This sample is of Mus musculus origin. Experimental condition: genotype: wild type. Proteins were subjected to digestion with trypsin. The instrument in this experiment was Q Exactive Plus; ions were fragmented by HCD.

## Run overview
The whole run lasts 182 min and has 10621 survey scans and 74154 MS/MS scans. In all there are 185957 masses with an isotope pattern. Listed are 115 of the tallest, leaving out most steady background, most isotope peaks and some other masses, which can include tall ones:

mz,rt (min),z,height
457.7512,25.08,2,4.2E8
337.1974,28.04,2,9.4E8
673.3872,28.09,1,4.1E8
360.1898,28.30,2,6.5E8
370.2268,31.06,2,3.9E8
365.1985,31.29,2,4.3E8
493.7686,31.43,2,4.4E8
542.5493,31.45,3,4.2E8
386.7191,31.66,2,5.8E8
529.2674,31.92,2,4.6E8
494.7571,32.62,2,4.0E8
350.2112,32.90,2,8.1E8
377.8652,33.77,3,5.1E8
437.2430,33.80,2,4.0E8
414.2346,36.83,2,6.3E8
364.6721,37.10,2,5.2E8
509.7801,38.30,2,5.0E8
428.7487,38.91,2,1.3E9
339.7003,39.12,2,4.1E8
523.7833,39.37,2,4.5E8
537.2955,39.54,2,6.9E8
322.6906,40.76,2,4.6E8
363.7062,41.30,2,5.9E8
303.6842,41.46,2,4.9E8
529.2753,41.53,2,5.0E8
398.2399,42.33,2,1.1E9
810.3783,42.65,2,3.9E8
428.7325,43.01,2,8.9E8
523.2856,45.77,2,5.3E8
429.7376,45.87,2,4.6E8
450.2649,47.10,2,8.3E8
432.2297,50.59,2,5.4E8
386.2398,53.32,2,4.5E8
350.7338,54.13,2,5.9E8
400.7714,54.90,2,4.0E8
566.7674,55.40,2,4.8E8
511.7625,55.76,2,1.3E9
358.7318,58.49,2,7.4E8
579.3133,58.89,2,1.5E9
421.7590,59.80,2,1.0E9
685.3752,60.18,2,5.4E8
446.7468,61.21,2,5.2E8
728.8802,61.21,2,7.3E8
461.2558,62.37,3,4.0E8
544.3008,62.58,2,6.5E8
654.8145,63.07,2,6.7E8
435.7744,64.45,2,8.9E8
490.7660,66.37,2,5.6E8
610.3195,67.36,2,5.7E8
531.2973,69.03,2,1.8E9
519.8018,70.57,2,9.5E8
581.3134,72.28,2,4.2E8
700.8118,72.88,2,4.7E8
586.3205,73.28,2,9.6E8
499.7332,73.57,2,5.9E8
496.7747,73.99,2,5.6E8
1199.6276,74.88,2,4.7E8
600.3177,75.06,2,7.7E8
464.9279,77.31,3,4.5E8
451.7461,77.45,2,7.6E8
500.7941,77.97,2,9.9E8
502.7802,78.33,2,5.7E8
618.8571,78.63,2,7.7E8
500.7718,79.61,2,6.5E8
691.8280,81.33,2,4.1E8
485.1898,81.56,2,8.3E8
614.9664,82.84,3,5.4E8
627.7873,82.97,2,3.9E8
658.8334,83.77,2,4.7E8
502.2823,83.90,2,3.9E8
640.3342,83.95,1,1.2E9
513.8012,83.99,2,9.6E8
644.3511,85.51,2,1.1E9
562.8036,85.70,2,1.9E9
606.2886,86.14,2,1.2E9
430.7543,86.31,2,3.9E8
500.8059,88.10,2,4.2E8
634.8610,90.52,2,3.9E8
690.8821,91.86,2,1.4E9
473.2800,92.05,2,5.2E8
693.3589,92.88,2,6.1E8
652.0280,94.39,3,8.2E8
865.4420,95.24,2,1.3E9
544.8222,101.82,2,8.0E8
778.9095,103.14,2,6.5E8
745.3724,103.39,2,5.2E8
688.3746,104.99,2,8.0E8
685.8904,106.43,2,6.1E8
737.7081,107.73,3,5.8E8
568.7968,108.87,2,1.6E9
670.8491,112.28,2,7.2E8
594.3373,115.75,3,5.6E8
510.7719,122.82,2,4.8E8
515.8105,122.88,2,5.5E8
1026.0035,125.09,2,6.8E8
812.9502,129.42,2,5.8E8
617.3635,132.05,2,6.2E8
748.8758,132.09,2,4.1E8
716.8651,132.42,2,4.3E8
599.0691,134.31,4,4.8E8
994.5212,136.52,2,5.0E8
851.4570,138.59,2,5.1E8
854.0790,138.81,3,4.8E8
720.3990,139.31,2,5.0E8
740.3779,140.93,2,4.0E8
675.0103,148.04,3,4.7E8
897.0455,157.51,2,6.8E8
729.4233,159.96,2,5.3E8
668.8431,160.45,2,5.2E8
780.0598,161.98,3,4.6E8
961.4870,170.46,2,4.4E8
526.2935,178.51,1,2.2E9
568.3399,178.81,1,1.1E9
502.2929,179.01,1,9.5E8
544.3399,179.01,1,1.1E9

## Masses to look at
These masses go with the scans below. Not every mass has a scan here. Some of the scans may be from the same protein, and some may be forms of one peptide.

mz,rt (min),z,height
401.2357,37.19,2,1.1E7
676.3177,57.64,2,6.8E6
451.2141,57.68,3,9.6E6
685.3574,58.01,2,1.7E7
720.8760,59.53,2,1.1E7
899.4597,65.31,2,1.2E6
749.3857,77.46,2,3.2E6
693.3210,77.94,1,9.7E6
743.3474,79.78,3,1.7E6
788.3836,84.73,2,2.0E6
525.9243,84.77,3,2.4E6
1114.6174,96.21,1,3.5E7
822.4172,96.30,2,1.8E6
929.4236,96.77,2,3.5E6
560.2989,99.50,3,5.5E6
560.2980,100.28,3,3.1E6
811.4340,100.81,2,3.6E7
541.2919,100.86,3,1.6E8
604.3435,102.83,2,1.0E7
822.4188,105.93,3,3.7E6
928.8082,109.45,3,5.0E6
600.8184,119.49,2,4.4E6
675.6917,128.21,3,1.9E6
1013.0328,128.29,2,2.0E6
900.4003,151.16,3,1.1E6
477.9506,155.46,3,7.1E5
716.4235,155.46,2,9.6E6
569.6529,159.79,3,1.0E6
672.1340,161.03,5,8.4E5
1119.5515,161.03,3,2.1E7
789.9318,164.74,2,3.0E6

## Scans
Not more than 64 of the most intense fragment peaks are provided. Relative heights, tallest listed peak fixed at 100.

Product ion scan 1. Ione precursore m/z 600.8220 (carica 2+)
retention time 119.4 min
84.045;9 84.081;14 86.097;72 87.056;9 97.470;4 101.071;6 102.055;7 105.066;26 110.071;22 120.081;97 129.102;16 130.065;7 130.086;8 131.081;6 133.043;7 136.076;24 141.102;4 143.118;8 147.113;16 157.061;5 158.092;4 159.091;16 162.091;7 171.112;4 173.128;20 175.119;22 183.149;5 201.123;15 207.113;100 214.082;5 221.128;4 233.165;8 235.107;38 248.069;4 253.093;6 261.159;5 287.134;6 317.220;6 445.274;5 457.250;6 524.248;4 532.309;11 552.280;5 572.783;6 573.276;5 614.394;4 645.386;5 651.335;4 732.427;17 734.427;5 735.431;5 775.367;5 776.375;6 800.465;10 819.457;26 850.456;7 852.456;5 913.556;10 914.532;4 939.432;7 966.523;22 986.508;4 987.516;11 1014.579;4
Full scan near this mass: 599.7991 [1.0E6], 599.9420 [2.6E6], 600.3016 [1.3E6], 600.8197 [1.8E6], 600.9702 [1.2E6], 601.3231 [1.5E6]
Match: SFFSSLSQAVK [high]
Protein: Synapsin-2 (Syn2, Q64332)
Matched peaks: {"imm Q-NH3": 84.05, "imm K-NH3": 84.08, "imm L/I": 86.10, "imm Q": 101.07, "imm F": 120.08, "y1-H2O": 129.10, "y1-NH3": 130.09, "internal AV-CO": 143.12, "y1": 147.11, "internal AV": 171.11, "internal SL-CO": 173.13, "internal SL": 201.12, "a2": 207.11, "b2": 235.11, "internal SQA": 287.13, "y3": 317.22, "y4": 445.27, "y5": 532.31, "y6": 645.39, "y7": 732.43, "y8": 819.46, "y9": 966.52}

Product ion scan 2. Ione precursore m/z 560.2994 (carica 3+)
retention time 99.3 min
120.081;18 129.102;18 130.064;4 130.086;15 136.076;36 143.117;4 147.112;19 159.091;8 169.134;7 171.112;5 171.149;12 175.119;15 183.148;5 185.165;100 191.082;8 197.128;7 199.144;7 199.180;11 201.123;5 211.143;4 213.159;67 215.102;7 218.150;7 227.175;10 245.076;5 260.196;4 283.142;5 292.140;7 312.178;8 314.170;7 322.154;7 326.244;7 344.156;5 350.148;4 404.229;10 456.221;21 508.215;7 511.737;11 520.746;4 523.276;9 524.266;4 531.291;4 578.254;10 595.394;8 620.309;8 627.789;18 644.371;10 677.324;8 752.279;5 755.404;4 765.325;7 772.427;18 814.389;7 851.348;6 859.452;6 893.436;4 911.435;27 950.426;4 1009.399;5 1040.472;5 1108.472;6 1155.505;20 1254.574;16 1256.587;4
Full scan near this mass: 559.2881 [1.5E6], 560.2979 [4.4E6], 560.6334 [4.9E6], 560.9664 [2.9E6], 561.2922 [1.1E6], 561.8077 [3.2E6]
Match: VLLVVDEPH(+57.02)TDWAK [high]
Protein: Synapsin-2 (Syn2, Q64332)
Matched peaks: {"y1-H2O": 129.10, "y1-NH3": 130.09, "y1": 147.11, "imm W": 159.09, "internal VV-CO": 171.15, "a2": 185.17, "internal VV": 199.14, "internal LL-CO": 199.18, "y2-NH3": 201.12, "b2": 213.16, "internal VD": 215.10, "y2": 218.15, "internal LL": 227.18, "internal DE": 245.08, "internal PH(+57.02)": 292.14, "internal VVD": 314.17, "b3": 326.24, "y3": 404.23, "y7^2": 456.22, "internal PH(+57.02)TD": 508.22, "y8-H2O^2": 511.74, "y8^2": 520.75, "y9^2": 578.25, "y5": 620.31, "y10^2": 627.79, "y11^2": 677.32, "internal PH(+57.02)TDWA": 765.33, "y6": 814.39, "y7": 911.44, "y8": 1040.47, "y9": 1155.51, "y10": 1254.57}

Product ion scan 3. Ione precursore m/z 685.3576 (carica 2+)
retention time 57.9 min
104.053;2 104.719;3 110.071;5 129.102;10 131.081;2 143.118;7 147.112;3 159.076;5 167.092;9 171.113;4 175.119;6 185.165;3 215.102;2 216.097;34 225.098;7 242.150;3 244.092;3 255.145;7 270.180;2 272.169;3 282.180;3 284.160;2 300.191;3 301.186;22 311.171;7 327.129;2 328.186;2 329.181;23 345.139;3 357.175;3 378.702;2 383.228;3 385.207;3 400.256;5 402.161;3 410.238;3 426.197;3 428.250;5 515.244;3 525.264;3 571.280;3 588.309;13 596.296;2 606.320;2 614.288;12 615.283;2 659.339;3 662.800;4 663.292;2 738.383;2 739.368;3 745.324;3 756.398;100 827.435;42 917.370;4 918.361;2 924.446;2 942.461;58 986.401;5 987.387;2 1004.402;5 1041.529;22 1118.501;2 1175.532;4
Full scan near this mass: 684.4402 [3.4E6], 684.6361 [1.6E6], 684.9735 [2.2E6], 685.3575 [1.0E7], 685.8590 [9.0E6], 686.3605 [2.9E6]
Match: SAGLVDAPAPSAASR [very high]
Protein: Synapsin-2 (Syn2, Q64332)
Matched peaks: {"a2": 131.08, "internal GL-CO": 143.12, "b2": 159.08, "internal GL": 171.11, "y1": 175.12, "internal VD": 215.10, "b3": 216.10, "internal AGL": 242.15, "internal GLV": 270.18, "a4": 301.19, "b4-H2O": 311.17, "internal LVD": 328.19, "b4": 329.18, "y8^2": 378.70, "internal GLVD": 385.21, "a5": 400.26, "b5-H2O": 410.24, "b5": 428.25, "b6-H2O": 525.26, "y6-NH3": 571.28, "y6": 588.31, "b7-H2O": 596.30, "y13^2": 606.32, "y7": 659.34, "y8-H2O": 738.38, "y8-NH3": 739.37, "y8": 756.40, "y9": 827.44, "y10-H2O": 924.45, "y10": 942.46, "y11": 1041.53}

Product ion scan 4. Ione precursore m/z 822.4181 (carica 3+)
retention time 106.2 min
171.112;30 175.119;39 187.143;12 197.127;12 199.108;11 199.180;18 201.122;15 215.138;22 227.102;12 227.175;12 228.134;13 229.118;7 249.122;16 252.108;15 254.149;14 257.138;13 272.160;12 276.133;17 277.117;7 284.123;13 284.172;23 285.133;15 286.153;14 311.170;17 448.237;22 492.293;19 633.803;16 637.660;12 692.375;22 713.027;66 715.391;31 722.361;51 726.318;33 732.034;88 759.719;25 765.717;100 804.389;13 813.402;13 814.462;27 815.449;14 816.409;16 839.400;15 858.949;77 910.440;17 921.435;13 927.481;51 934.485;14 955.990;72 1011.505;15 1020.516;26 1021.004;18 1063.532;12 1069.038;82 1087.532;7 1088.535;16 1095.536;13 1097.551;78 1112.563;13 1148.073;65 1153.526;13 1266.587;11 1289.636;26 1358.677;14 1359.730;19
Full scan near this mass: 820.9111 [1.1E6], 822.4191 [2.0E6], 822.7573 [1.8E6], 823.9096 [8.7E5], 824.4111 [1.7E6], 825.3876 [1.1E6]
Match: GITGPEGHALSRPEELEAEAVFR [very high]
Protein: Dihydropyrimidinase-related protein 1 (Crmp1, P97427)
Matched peaks: {"b2": 171.11, "y1": 175.12, "internal IT-CO": 187.14, "internal IT-H2O": 197.13, "internal PE-CO": 199.11, "internal LS": 201.12, "internal IT": 215.14, "internal PE": 227.10, "b3-H2O": 254.15, "b3": 272.16, "internal GPE": 284.12, "y5^2": 311.17, "y4": 492.29, "y6": 692.38, "y20^3": 732.03, "y21^3": 765.72, "y7-NH3": 804.39, "p-H2O^3": 816.41, "y15^2": 858.95, "y16^2": 927.48, "y17^2": 955.99, "y18-H2O^2": 1011.51, "b11": 1020.52, "y9": 1063.53, "y19^2": 1069.04, "y20-H2O^2": 1088.54, "y20^2": 1097.55, "y21^2": 1148.07, "y11": 1289.64}

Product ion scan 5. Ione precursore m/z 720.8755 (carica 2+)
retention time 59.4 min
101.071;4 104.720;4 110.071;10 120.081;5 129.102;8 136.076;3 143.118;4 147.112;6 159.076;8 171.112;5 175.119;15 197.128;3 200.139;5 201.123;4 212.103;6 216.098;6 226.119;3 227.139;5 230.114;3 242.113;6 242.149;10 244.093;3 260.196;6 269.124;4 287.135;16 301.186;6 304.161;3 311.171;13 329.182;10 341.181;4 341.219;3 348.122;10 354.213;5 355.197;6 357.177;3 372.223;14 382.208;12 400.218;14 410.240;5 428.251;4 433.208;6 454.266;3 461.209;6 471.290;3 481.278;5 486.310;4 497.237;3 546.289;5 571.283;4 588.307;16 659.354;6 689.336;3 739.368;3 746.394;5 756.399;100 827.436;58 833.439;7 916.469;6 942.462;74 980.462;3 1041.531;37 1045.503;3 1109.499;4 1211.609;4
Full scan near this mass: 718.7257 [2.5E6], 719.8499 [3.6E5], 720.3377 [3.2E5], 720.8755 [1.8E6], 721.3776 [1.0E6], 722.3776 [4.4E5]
Compared with scan 3, the neutral mass is about 71.04 Da heavier. The peaks in common include scan 3's y1, y6, y8, y9, y10 and y11. Moved by the same mass: that scan's b2 to 230.11 (b3 here), b3 to 287.14 (b4 here), b4 to 400.22 (b5 here).
Match: ASAGLVDAPAPSAASR [very high]
Protein: Synapsin-2 (Syn2, Q64332)
Matched peaks: {"internal GL-CO": 143.12, "b2": 159.08, "internal GL": 171.11, "y1": 175.12, "b3-H2O": 212.10, "internal SAG": 216.10, "b3": 230.11, "internal AGL": 242.15, "b4-H2O": 269.12, "b4": 287.14, "internal SAGL": 329.18, "internal AGLV": 341.22, "a5": 372.22, "b5-H2O": 382.21, "b5": 400.22, "b6-H2O": 481.28, "y6-NH3": 571.28, "y6": 588.31, "y8-NH3": 739.37, "y8": 756.40, "y9": 827.44, "y10": 942.46, "y11": 1041.53}

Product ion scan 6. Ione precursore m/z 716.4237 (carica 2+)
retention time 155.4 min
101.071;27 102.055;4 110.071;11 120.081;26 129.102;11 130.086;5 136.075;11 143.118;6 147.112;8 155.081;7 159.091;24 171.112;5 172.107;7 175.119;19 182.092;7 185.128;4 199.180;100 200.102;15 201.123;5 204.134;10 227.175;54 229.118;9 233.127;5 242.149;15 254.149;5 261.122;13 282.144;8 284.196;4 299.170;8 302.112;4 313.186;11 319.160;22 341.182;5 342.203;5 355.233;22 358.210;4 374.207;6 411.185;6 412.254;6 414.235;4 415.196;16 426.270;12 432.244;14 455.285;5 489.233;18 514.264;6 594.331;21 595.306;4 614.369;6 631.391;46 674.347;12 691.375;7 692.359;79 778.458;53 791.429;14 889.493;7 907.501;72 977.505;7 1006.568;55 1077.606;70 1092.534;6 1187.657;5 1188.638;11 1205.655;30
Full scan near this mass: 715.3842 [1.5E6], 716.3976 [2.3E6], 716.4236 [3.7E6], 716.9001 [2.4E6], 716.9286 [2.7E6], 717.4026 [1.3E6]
Match: ILQAVEFPFLVR [very high]
Protein: cAMP-dependent protein kinase catalytic subunit beta (Prkacb, P68181)
Matched peaks: {"imm Q": 101.07, "imm E": 102.06, "imm F": 120.08, "internal AV-CO": 143.12, "internal AV": 171.11, "internal QA-CO": 172.11, "y1": 175.12, "a2": 199.18, "internal QA": 200.10, "internal VE-CO": 201.12, "b2": 227.18, "internal VE": 229.12, "internal LQ": 242.15, "internal QAV": 299.17, "internal LQA": 313.19, "b3": 355.23, "internal PFL": 358.21, "internal LQAV": 412.25, "b4": 426.27, "y10-H2O^2": 594.33, "y5-NH3": 614.37, "y5": 631.39, "y6": 778.46, "y7-H2O": 889.49, "y7": 907.50, "y8": 1006.57, "y9": 1077.61, "y10-H2O": 1187.66, "y10-NH3": 1188.64, "y10": 1205.66}

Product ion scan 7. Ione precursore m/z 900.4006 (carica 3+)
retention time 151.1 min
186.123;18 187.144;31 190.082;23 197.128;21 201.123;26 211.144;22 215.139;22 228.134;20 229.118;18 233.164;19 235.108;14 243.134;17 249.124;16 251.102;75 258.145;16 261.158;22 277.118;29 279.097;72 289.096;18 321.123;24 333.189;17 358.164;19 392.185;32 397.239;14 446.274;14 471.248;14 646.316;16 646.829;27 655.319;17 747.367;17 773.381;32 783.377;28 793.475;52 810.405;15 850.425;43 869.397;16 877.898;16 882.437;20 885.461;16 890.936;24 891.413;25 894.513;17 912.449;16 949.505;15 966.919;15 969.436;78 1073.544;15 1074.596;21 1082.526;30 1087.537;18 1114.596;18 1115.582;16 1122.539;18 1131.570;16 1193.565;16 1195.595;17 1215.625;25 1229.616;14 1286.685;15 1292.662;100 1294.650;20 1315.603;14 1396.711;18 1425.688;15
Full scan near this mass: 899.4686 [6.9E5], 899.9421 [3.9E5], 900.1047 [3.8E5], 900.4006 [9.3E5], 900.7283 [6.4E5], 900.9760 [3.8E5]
Match: DYIFEVM(+15.99)DC(+57.02)SMPLIGEHQVEDR [low] or DYIFEVMDC(+57.02)SM(+15.99)PLIGEHQVEDR [very low]
Too few site-determining ions to place the modification firmly.
Protein: Synapsin-2 (Syn2, Q64332)
Matched peaks (best match): {"a2": 251.10, "b2": 279.10, "b3": 392.19, "y5": 646.32, "y11^2": 646.83, "y13-NH3^2": 747.37, "y6": 783.38, "y16^2": 966.92, "y8": 969.44, "y9": 1082.53, "y10": 1195.60, "y11": 1292.66}

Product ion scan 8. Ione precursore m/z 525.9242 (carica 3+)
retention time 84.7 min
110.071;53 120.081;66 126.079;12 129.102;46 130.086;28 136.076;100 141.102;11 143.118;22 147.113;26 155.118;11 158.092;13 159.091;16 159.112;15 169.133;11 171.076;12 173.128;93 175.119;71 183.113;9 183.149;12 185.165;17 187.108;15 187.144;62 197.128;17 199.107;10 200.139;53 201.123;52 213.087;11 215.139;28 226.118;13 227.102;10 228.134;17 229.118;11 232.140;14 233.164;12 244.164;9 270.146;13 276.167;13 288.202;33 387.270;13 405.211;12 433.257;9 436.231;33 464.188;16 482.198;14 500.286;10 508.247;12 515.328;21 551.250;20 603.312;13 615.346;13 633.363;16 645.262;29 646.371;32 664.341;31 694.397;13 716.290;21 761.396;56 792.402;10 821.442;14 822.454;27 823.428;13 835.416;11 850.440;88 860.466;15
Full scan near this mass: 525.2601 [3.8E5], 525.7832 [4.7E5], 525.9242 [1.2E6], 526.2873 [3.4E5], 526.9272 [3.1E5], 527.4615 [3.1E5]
Match: HADGTYAVDMQVLR [very high]
Protein: Synapsin-2 (Syn2, Q64332)
Matched peaks: {"imm H": 110.07, "imm Y": 136.08, "y1-NH3": 158.09, "y1": 175.12, "y2": 288.20, "y3": 387.27, "b5-H2O": 464.19, "b5": 482.20, "y4": 515.33, "b6": 645.26, "y5": 646.37, "y6": 761.40, "y7": 860.47}

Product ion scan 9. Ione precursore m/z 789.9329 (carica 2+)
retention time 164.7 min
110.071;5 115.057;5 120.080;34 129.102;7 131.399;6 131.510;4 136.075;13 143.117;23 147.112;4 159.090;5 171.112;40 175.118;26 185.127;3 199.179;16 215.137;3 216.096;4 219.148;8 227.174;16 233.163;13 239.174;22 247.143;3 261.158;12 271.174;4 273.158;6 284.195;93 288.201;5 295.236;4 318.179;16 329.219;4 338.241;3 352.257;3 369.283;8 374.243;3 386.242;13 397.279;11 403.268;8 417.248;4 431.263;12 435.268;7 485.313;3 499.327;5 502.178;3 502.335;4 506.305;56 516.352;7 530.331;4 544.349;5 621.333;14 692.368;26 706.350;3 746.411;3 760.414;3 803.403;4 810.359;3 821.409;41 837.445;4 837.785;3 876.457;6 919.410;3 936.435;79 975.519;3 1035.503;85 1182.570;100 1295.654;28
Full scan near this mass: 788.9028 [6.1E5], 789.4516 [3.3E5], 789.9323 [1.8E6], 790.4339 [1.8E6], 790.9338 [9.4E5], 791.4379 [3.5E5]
Match: GLLLFVDEADAFLR [very high]
Protein: ATPase family AAA domain-containing protein 3A (Atad3a, Q925I1)
Matched peaks: {"imm F": 120.08, "a2": 143.12, "b2": 171.11, "y1": 175.12, "internal LL-CO": 199.18, "internal FV-CO": 219.15, "internal LL": 227.17, "internal LF-CO": 233.16, "internal FV": 247.14, "internal LF": 261.16, "y2-NH3": 271.17, "b3": 284.20, "y2": 288.20, "a4": 369.28, "internal LLF": 374.24, "b4": 397.28, "y3": 435.27, "y4": 506.31, "a5": 516.35, "b5": 544.35, "y5": 621.33, "y6": 692.37, "y7-H2O": 803.40, "y7": 821.41, "y8-NH3": 919.41, "y8": 936.44, "y9": 1035.50, "y10": 1182.57, "y11": 1295.65}

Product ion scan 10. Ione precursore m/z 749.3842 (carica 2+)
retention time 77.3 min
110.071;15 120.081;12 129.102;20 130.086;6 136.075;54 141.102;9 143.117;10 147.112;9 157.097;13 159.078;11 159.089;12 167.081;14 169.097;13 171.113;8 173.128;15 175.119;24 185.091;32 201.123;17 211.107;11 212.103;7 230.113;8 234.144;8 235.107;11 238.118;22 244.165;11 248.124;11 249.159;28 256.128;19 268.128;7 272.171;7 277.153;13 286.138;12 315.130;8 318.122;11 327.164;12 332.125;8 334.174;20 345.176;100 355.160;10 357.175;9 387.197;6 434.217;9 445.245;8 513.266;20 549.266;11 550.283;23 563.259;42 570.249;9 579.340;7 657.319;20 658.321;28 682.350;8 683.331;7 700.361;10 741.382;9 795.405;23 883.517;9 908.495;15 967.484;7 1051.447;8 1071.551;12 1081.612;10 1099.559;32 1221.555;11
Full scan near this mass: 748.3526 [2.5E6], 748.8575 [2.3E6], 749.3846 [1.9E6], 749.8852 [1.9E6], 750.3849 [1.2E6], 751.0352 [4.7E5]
Match: QTAASAGLVDAPAPSAA [high]
Protein: Synapsin-2 (Syn2, Q64332)
Matched peaks: {"b2-H2O": 212.10, "b2": 230.11, "internal APS-H2O": 238.12, "y3": 248.12, "internal APS": 256.13, "internal VDA": 286.14, "y4-H2O": 327.16, "y4": 345.18, "b4-NH3": 355.16, "y6": 513.27, "b7-NH3": 570.25, "b8-H2O": 682.35, "b8-NH3": 683.33, "b8": 700.36, "b11-H2O": 967.48}

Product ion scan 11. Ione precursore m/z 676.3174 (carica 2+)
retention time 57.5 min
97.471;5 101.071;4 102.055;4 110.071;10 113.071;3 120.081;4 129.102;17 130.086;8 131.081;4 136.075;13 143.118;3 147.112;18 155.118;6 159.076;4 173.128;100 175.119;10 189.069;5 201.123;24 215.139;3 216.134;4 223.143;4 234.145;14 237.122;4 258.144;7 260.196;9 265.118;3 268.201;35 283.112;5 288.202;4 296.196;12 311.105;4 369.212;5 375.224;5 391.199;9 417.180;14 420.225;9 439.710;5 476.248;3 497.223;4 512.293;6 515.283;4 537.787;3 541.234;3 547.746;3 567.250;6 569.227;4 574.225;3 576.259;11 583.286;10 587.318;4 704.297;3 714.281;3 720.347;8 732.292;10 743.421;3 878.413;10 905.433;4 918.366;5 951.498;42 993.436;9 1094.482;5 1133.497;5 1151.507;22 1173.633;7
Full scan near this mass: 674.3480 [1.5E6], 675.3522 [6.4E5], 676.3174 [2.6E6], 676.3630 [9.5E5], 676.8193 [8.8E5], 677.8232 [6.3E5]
Match: SLGTDGTHYWSK [very high]
Protein: Dihydropyrimidinase-related protein 1 (Crmp1, P97427)
Matched peaks: {"imm H": 110.07, "y1-H2O": 129.10, "y1-NH3": 130.09, "internal GT-CO": 131.08, "imm Y": 136.08, "y1": 147.11, "internal GT": 159.08, "a2": 173.13, "b2": 201.12, "y2-H2O": 216.13, "y2": 234.15, "b3": 258.14, "y3": 420.23, "y7^2": 439.71, "y8^2": 497.22, "y9^2": 547.75, "y10-H2O^2": 567.25, "y10^2": 576.26, "y4": 583.29, "y5": 720.35, "y7": 878.41, "y8": 993.44, "y9": 1094.48, "y10-H2O": 1133.50, "y10": 1151.51}

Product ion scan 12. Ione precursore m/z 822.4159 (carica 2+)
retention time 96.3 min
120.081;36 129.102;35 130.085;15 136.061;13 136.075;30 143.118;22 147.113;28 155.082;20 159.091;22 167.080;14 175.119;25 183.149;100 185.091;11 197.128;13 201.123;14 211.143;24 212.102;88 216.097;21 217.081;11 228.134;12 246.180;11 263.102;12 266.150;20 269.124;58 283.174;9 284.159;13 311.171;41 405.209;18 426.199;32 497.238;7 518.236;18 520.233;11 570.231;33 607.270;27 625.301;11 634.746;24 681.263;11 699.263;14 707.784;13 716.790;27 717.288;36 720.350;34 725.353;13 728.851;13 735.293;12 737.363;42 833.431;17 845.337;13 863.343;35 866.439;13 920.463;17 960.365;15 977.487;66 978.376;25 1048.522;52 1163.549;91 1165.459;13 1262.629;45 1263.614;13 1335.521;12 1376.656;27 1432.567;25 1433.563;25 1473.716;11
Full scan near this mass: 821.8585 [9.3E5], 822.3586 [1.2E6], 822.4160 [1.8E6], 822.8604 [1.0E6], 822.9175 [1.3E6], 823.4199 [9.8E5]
Match: AVPNVDAGSIISDTER [very high]
Protein: Neurobeachin (Nbea, Q9EPN1)
Matched peaks: {"a2": 143.12, "y1": 175.12, "internal AGS": 216.10, "internal VPN": 311.17, "y3": 405.21, "internal PNVD": 426.20, "internal PNVDA": 497.24, "y4": 520.23, "y5": 607.27, "y6": 720.35, "y14-NH3^2": 728.85, "y14^2": 737.36, "y7": 833.43, "y8": 920.46, "y9": 977.49, "y10": 1048.52, "y11": 1163.55, "y12": 1262.63, "y13": 1376.66, "y14": 1473.72}

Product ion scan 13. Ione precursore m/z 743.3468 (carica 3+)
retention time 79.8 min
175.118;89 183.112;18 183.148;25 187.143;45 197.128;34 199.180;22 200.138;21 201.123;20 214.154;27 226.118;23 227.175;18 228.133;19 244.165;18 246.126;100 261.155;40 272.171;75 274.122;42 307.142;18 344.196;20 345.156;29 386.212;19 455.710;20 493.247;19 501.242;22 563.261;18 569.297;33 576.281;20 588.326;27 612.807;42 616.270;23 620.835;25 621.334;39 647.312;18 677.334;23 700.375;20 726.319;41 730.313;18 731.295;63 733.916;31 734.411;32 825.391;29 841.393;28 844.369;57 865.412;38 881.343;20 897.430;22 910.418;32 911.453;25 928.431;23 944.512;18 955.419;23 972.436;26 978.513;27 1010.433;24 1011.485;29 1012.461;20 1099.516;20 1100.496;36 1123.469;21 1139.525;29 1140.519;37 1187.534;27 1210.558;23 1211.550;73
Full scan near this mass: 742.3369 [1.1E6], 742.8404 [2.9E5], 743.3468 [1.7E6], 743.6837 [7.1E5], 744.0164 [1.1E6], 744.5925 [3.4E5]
Match: NLHQSNFSLSGAQIDDN(+0.98)NPR [moderate] or NLHQSNFSLSGAQIDDNN(+0.98)PR [very low]
Too few site-determining ions to place the modification firmly.
Protein: Dihydropyrimidinase-related protein 1 (Crmp1, P97427)
Matched peaks (best match): {"y1": 175.12, "a2": 200.14, "b2": 228.13, "y2": 272.17, "y3": 386.21, "b8-H2O^2": 455.71, "b4": 493.25, "y4": 501.24, "b5-NH3": 563.26, "y5": 616.27, "y6": 731.30, "b7": 841.39, "y7": 844.37, "b8-H2O": 910.42, "b8": 928.43, "y8-NH3": 955.42, "y8": 972.44, "y10": 1100.50, "y11": 1187.53}

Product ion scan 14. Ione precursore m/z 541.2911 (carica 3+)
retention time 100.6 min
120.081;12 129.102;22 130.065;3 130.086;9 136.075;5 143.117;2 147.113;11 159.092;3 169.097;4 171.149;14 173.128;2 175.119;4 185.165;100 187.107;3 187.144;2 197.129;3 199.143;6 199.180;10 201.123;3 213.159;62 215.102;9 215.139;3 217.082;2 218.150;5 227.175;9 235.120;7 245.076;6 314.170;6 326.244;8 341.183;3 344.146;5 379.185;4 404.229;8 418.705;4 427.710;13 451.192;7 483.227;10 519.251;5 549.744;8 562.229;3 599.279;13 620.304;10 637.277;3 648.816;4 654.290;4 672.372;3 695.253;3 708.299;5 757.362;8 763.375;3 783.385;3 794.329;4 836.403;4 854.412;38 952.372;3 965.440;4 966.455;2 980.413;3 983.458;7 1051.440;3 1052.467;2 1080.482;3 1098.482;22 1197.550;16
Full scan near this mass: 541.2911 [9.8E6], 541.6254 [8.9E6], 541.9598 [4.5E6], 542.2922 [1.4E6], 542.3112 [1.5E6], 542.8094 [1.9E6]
Against scan 2, the neutral mass is about 57.02 Da lighter. Shared peaks include that scan's b2, b3, y1, y2, y3 and y5. Shifted by that mass, divided by the ion's charge: that scan's y6 to 757.36, y7 to 854.41, y7^2 to 427.71, y8 to 983.46, y9 to 1098.48.
Match: VLLVVDEPHTDWAK [very high]
Protein: Synapsin-2 (Syn2, Q64332)
Matched peaks: {"y1-H2O": 129.10, "y1-NH3": 130.09, "y1": 147.11, "imm W": 159.09, "internal VV-CO": 171.15, "a2": 185.17, "internal VD-CO": 187.11, "internal VV": 199.14, "internal LL-CO": 199.18, "y2-NH3": 201.12, "b2": 213.16, "internal VD": 215.10, "internal TD": 217.08, "y2": 218.15, "internal LL": 227.18, "internal PH": 235.12, "internal DE": 245.08, "internal VVD": 314.17, "b3": 326.24, "internal VDE": 344.15, "y6^2": 379.19, "y3": 404.23, "y7-H2O^2": 418.71, "y7^2": 427.71, "internal PHTD": 451.19, "y8-H2O^2": 483.23, "y4": 519.25, "y9^2": 549.74, "y10^2": 599.28, "y5": 620.30, "y11^2": 648.82, "y6": 757.36, "y7-H2O": 836.40, "y7": 854.41, "y8-H2O": 965.44, "y8": 983.46, "y9-H2O": 1080.48, "y9": 1098.48, "y10": 1197.55}

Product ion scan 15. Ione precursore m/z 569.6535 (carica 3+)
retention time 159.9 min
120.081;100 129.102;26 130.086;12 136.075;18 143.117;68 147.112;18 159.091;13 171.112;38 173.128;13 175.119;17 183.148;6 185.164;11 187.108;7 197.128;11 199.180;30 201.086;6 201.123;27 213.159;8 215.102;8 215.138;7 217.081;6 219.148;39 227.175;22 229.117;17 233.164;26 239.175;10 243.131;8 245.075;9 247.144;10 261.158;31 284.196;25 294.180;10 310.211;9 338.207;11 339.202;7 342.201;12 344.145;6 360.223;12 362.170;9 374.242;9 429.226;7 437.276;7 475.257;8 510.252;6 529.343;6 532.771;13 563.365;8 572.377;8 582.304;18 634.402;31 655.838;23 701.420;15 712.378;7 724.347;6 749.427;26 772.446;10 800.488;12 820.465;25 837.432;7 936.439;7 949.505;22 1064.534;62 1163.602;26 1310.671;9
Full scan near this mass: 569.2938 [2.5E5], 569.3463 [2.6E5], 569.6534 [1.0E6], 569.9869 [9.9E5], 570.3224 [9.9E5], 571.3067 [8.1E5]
Relative to scan 9, the neutral mass is about 128.09 Da heavier. Recurring here: that scan's b2 and b3. Shifted by that mass: that scan's y3 to 563.37 (y4 here), y4 to 634.40 (y5 here), y5 to 749.43 (y6 here), y6 to 820.47 (y7 here), y7 to 949.51 (y8 here).
Match: GLLLFVDEADAFLRK [very high]
Protein: ATPase family AAA domain-containing protein 3A (Atad3a, Q925I1)
Matched peaks: {"imm F": 120.08, "y1-H2O": 129.10, "y1-NH3": 130.09, "a2": 143.12, "y1": 147.11, "b2": 171.11, "internal VD-CO": 187.11, "internal LL-CO": 199.18, "internal EA": 201.09, "internal VD": 215.10, "internal DE-CO": 217.08, "internal FV-CO": 219.15, "internal LL": 227.18, "internal LF-CO": 233.16, "internal DE": 245.08, "internal FV": 247.14, "internal LF": 261.16, "b3": 284.20, "internal VDE": 344.15, "internal FVD": 362.17, "internal LLF": 374.24, "y8^2": 475.26, "y9^2": 532.77, "y4": 563.37, "y10^2": 582.30, "y5": 634.40, "y11^2": 655.84, "y12^2": 712.38, "y6": 749.43, "y7": 820.47, "y8": 949.51, "y9": 1064.53, "y10": 1163.60, "y11": 1310.67}

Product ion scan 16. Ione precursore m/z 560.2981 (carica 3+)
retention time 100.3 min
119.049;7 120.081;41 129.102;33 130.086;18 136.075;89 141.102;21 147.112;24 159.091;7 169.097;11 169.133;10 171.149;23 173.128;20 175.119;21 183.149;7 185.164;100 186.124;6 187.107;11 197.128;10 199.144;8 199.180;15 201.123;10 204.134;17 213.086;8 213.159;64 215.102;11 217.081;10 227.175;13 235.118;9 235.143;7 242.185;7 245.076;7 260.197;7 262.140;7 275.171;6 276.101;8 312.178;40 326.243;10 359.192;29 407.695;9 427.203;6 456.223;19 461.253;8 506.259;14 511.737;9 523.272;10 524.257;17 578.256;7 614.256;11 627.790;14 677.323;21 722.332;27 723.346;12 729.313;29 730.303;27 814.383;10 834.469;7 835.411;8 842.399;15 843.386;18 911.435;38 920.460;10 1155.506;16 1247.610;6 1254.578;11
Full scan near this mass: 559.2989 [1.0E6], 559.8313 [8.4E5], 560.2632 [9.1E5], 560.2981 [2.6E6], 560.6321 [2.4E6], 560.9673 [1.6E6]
Match: none found

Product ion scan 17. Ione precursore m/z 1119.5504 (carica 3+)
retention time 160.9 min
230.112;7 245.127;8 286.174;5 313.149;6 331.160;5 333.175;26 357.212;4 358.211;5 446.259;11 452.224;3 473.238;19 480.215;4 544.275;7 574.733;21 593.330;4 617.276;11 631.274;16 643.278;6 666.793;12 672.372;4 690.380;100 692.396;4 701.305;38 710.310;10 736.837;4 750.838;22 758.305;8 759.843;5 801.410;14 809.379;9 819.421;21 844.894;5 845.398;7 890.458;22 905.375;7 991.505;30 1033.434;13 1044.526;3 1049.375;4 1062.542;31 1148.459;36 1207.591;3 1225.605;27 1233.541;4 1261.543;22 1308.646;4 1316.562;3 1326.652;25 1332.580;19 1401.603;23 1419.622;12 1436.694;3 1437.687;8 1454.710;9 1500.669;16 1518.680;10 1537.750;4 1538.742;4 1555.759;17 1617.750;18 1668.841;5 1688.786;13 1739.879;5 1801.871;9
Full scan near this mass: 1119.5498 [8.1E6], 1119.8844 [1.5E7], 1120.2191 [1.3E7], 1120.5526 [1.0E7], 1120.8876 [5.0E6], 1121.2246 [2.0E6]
Match: VENHYDFQDIASVVALTQTYATAEPFIDAK [very high]
Protein: Synapsin-2 (Syn2, Q64332)
Matched peaks: {"internal TQ": 230.11, "internal PF": 245.13, "internal SVV": 286.17, "internal TQT-H2O": 313.15, "internal TQT": 331.16, "y3": 333.18, "internal ASVV": 357.21, "internal PFI": 358.21, "y4": 446.26, "a4": 452.22, "internal PFID": 473.24, "b4": 480.22, "internal PFIDA": 544.28, "b9^2": 574.73, "y5": 593.33, "b10^2": 631.27, "b5": 643.28, "b11^2": 666.79, "y6-H2O": 672.37, "y6": 690.38, "b12-H2O^2": 701.31, "b12^2": 710.31, "b13-H2O^2": 750.84, "b6": 758.31, "b13^2": 759.84, "y7-H2O": 801.41, "b14^2": 809.38, "y7": 819.42, "b15^2": 844.89, "b15^2 M+1": 845.40, "y8": 890.46, "b7": 905.38, "y9": 991.51, "b8": 1033.43, "y10-H2O": 1044.53, "y10": 1062.54, "b9": 1148.46, "y11-H2O": 1207.59, "y11": 1225.61, "a10": 1233.54, "b10": 1261.54, "y12-H2O": 1308.65, "y12": 1326.65, "b11": 1332.58, "b12-H2O": 1401.60, "b12": 1419.62, "y13-H2O": 1436.69, "y13-NH3": 1437.69, "y13": 1454.71, "b13-H2O": 1500.67, "b13": 1518.68, "y14-H2O": 1537.75, "y14-NH3": 1538.74, "y14": 1555.76, "b14": 1617.75, "y15": 1668.84, "b15": 1688.79, "y16": 1739.88, "b16": 1801.87}

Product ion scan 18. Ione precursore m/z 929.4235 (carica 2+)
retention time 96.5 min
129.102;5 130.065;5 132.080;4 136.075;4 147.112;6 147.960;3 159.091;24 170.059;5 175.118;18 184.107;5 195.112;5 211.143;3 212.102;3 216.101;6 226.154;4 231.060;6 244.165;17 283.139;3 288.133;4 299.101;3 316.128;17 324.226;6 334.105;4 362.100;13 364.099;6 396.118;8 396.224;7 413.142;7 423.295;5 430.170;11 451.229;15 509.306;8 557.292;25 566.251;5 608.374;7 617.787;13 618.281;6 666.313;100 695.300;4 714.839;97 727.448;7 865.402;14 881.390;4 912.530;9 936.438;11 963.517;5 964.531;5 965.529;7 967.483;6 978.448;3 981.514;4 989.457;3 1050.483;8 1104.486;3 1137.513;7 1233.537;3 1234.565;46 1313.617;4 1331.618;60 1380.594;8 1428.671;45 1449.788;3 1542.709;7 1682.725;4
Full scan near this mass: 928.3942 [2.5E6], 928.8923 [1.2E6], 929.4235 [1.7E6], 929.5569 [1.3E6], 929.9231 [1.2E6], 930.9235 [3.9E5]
Match: WENPPPSNAGLEDFER [very high]
Protein: cAMP-dependent protein kinase catalytic subunit beta (Prkacb, P68181)
Matched peaks: {"imm W": 159.09, "y1": 175.12, "internal NP-CO": 184.11, "internal PP": 195.11, "internal NP": 212.10, "a2": 288.13, "b2": 316.13, "b3-NH3": 413.14, "b3": 430.17, "y3": 451.23, "y4": 566.25, "y11^2": 617.79, "y12^2": 666.31, "y5": 695.30, "y13^2": 714.84, "y7": 865.40, "y8": 936.44, "y10": 1137.51, "y11": 1234.57, "y12-H2O": 1313.62, "y12": 1331.62, "y13": 1428.67, "y14": 1542.71}

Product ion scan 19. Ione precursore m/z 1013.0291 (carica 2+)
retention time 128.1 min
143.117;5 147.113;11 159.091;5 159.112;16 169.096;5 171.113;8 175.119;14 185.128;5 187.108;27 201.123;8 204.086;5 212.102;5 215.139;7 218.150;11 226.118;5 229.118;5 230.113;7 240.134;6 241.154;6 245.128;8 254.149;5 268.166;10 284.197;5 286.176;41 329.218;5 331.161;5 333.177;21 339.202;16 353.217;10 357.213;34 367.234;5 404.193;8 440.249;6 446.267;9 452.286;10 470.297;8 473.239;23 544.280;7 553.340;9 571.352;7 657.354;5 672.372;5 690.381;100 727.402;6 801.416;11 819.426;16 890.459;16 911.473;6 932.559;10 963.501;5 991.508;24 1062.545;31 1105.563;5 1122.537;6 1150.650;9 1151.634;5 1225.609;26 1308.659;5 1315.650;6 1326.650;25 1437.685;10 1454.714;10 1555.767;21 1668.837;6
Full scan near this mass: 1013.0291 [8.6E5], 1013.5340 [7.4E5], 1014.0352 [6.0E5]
Against scan 17, this peptide measures about 1331.59 Da lighter. The peaks in common include that scan's y8, y9, y10, y11, y12, y13, y14 and y15. Moved by the same mass: scan 17's b16 to 470.30 (b5 here).
Match: SVVALTQTYATAEPFIDAK [very high]
Protein: Synapsin-2 (Syn2, Q64332)
Matched peaks: {"internal VA-CO": 143.12, "y1": 147.11, "a2": 159.11, "b2-H2O": 169.10, "internal VA": 171.11, "internal AL": 185.13, "b2": 187.11, "y2-NH3": 201.12, "internal TQ-H2O": 212.10, "internal LT": 215.14, "y2": 218.15, "internal ID": 229.12, "internal TQ": 230.11, "internal PF": 245.13, "b3-H2O": 268.17, "internal VAL": 284.20, "b3": 286.18, "a4": 329.22, "internal TQT": 331.16, "y3": 333.18, "b4-H2O": 339.20, "b4": 357.21, "b5-H2O": 452.29, "b5": 470.30, "internal PFID": 473.24, "internal PFIDA": 544.28, "b6-H2O": 553.34, "y6-H2O": 672.37, "y6": 690.38, "y7-H2O": 801.42, "y7": 819.43, "y8": 890.46, "y17-NH3^2": 911.47, "y9": 991.51, "y10": 1062.55, "y11": 1225.61, "y12": 1326.65, "y13-NH3": 1437.69, "y13": 1454.71, "y14": 1555.77, "y15": 1668.84}

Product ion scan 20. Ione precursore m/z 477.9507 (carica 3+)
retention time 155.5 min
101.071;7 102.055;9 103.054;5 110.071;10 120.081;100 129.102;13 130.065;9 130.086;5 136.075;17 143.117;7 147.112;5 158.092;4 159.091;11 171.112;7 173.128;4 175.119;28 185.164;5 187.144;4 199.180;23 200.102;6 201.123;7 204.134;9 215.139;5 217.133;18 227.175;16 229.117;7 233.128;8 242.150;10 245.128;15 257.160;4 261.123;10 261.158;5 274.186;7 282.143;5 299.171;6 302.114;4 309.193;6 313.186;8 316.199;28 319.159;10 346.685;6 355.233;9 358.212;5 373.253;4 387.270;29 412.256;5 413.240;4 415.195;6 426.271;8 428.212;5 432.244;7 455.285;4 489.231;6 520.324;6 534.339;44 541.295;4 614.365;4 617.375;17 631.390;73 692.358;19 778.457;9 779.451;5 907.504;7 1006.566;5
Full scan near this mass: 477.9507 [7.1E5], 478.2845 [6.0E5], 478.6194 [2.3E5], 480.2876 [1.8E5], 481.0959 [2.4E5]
The same neutral mass as scan 6, in a different charge state and at about the same time. Shared peaks include that scan's b2, b3, b4, y1, y5, y6, y7 and y8.
Match: ILQAVEFPFLVR [very high]
Protein: cAMP-dependent protein kinase catalytic subunit beta (Prkacb, P68181)
Matched peaks: {"imm Q": 101.07, "imm E": 102.06, "imm F": 120.08, "internal AV-CO": 143.12, "y1-NH3": 158.09, "internal AV": 171.11, "y1": 175.12, "a2": 199.18, "internal QA": 200.10, "internal VE-CO": 201.12, "internal FP-CO": 217.13, "b2": 227.18, "internal VE": 229.12, "internal LQ": 242.15, "internal FP": 245.13, "y2-NH3": 257.16, "internal FL": 261.16, "y2": 274.19, "internal QAV": 299.17, "internal LQA": 313.19, "y5^2": 316.20, "b3": 355.23, "internal PFL": 358.21, "y3": 387.27, "internal LQAV": 412.26, "b4": 426.27, "internal QAVE": 428.21, "y4": 534.34, "y5-NH3": 614.37, "y5": 631.39, "y6": 778.46, "y7": 907.50, "y8": 1006.57}

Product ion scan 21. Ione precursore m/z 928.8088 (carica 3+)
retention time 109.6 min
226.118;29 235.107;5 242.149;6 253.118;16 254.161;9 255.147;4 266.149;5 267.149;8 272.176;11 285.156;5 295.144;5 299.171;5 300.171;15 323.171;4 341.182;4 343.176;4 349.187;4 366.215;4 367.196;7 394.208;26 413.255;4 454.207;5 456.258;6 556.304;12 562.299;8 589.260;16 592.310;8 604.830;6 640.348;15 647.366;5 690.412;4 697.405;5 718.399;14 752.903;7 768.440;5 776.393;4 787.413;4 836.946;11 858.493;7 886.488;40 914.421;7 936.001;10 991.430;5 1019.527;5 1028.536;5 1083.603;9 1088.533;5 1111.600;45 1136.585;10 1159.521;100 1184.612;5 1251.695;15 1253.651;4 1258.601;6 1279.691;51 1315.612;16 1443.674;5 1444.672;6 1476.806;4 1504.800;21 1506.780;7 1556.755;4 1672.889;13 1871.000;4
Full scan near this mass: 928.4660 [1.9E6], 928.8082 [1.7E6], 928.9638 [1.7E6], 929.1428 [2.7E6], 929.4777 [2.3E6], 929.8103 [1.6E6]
Match: RPPPAQAPAPQPAPQPAPTPSVGSSFFS [high]
Protein: Synapsin-2 (Syn2, Q64332)
Matched peaks: {"internal PQ": 226.12, "y2-H2O": 235.11, "y2": 253.12, "b2": 254.16, "internal PPA": 266.15, "internal FF-CO": 267.15, "internal FF": 295.14, "internal PQP": 323.17, "internal PSVG": 341.18, "internal PAPT": 367.20, "internal PPAQ": 394.21, "b11^2": 556.30, "internal PPPAQA": 562.30, "internal PQPAPT": 592.31, "b12^2": 604.83, "b13^2": 640.35, "b6": 647.37, "b7": 718.40, "b15^2": 752.90, "b17^2": 836.95, "a9": 858.49, "b9": 886.49, "y9": 914.42, "b19^2": 936.00, "b21-NH3^2": 1019.53, "a11": 1083.60, "b11": 1111.60, "b25-NH3^2": 1184.61, "a13": 1251.70, "b13": 1279.69, "a15": 1476.81, "b15": 1504.80, "b17": 1672.89, "b19": 1871.00}

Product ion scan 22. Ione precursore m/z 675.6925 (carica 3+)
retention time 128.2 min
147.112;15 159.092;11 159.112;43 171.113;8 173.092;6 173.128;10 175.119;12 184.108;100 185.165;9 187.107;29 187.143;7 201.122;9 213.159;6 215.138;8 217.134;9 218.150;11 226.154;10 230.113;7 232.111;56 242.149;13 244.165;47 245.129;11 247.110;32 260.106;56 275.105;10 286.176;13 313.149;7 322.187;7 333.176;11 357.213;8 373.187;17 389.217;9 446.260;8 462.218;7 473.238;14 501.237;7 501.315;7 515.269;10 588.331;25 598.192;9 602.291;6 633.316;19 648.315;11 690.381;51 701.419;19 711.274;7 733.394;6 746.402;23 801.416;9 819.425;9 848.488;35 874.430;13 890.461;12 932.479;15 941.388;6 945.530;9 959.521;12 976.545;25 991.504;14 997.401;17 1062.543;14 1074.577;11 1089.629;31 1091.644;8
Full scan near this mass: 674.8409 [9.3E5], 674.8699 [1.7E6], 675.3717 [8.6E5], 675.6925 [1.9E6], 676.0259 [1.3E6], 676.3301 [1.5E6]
The same neutral mass as scan 19, at another charge and at about the same time. Shared peaks include that scan's y1, y2, y3, y6, y7, y8, y9 and y10.
Match: SVVALTQTYATAEPFIDAK [very high]
Protein: Synapsin-2 (Syn2, Q64332)
Matched peaks: {"y1": 147.11, "a2": 159.11, "b2": 187.11, "y2-NH3": 201.12, "y2": 218.15, "b3": 286.18, "y3": 333.18, "b4": 357.21, "y4": 446.26, "internal PFID": 473.24, "y6": 690.38, "y7-H2O": 801.42, "y7": 819.43, "y8": 890.46, "y9": 991.50, "y10": 1062.54}

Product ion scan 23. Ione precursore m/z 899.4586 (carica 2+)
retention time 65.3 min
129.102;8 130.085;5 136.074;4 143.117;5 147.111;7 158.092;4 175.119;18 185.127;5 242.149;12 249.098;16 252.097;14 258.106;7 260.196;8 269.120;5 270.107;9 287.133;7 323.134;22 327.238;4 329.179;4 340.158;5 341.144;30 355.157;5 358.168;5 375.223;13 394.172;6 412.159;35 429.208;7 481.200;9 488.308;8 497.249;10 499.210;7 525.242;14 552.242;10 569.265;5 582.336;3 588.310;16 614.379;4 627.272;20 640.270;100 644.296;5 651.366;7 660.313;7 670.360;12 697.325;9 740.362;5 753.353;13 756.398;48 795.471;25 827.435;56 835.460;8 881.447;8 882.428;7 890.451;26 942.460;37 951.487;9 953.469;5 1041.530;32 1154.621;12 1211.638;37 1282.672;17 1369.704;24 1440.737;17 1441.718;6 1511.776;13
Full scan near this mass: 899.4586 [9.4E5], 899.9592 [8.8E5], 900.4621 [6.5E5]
Match: (+57.02)-QTAASAGLVDAPAPSAASR [low]
Protein: Synapsin-2 (Syn2, Q64332), if the peptide is right
Matched peaks: {"a1": 158.09, "y1": 175.12, "internal AGL": 242.15, "b2-H2O": 269.12, "b2-NH3": 270.11, "b2": 287.13, "internal SAGL": 329.18, "b3-H2O": 340.16, "b3-NH3": 341.14, "b3": 358.17, "b4": 429.21, "b5-NH3": 499.21, "b6-H2O": 569.27, "y6": 588.31, "b7-NH3": 627.27, "b7": 644.30, "b8-NH3": 740.36, "y8": 756.40, "y9": 827.44, "p-H2O^2": 890.45, "y10": 942.46, "b10-H2O": 953.47, "y11": 1041.53, "y12": 1154.62, "y13": 1211.64, "y14": 1282.67, "y15": 1369.70, "y16": 1440.74, "y17": 1511.78}

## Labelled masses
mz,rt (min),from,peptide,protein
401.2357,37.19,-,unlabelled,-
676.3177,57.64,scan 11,SLGTDGTHYWSK,Crmp1
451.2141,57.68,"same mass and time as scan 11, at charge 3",SLGTDGTHYWSK,Crmp1
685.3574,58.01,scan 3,SAGLVDAPAPSAASR,Syn2
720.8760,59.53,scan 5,ASAGLVDAPAPSAASR,Syn2
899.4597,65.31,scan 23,(+57.02)-QTAASAGLVDAPAPSAASR (only a guess),"Syn2, if the peptide is right"
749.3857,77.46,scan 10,QTAASAGLVDAPAPSAA,Syn2
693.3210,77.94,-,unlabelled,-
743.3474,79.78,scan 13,NLHQSNFSLSGAQIDDN(+0.98)NPR (site uncertain),Crmp1
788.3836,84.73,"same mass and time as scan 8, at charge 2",HADGTYAVDMQVLR,Syn2
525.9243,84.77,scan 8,HADGTYAVDMQVLR,Syn2
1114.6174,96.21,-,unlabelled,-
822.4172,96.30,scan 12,AVPNVDAGSIISDTER,Nbea
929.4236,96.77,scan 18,WENPPPSNAGLEDFER,Prkacb
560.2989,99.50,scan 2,VLLVVDEPH(+57.02)TDWAK,Syn2
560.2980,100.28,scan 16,unlabelled,-
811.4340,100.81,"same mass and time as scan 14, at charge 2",VLLVVDEPHTDWAK,Syn2
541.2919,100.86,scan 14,VLLVVDEPHTDWAK,Syn2
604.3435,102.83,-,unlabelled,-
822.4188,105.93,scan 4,GITGPEGHALSRPEELEAEAVFR,Crmp1
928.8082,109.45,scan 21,RPPPAQAPAPQPAPQPAPTPSVGSSFFS,Syn2
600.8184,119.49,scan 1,SFFSSLSQAVK,Syn2
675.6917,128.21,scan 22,SVVALTQTYATAEPFIDAK,Syn2
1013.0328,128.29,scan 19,SVVALTQTYATAEPFIDAK,Syn2
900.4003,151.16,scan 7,DYIFEVM(+15.99)DC(+57.02)SMPLIGEHQVEDR (site uncertain),Syn2
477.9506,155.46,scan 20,ILQAVEFPFLVR,Prkacb
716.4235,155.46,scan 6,ILQAVEFPFLVR,Prkacb
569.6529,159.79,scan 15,GLLLFVDEADAFLRK,Atad3a
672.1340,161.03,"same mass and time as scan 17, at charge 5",VENHYDFQDIASVVALTQTYATAEPFIDAK,Syn2
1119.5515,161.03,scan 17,VENHYDFQDIASVVALTQTYATAEPFIDAK,Syn2
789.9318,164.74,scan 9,GLLLFVDEADAFLR,Atad3a

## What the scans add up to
- Scans 1, 2, 3, 5, 7, 8, 10, 14, 17, 19, 21 and 22: 10 peptides of Synapsin-2 (Syn2, Q64332). These scans cover residues 59-112, 116-129, 157-170, 283-312 and 383-404 of its 586 residues. Scan 23 may belong here too.
- Scans 4, 11 and 13: 3 peptides of Dihydropyrimidinase-related protein 1 (Crmp1, P97427). These scans cover residues 216-238, 282-293 and 533-552 of its 572 residues.
- Scans 6, 18 and 20: 2 peptides of cAMP-dependent protein kinase catalytic subunit beta (Prkacb, P68181). These scans cover residues 31-46 and 95-106 of its 351 residues.
- Scans 9 and 15: 2 peptides of ATPase family AAA domain-containing protein 3A (Atad3a, Q925I1). These scans cover residues 404-418 of its 591 residues.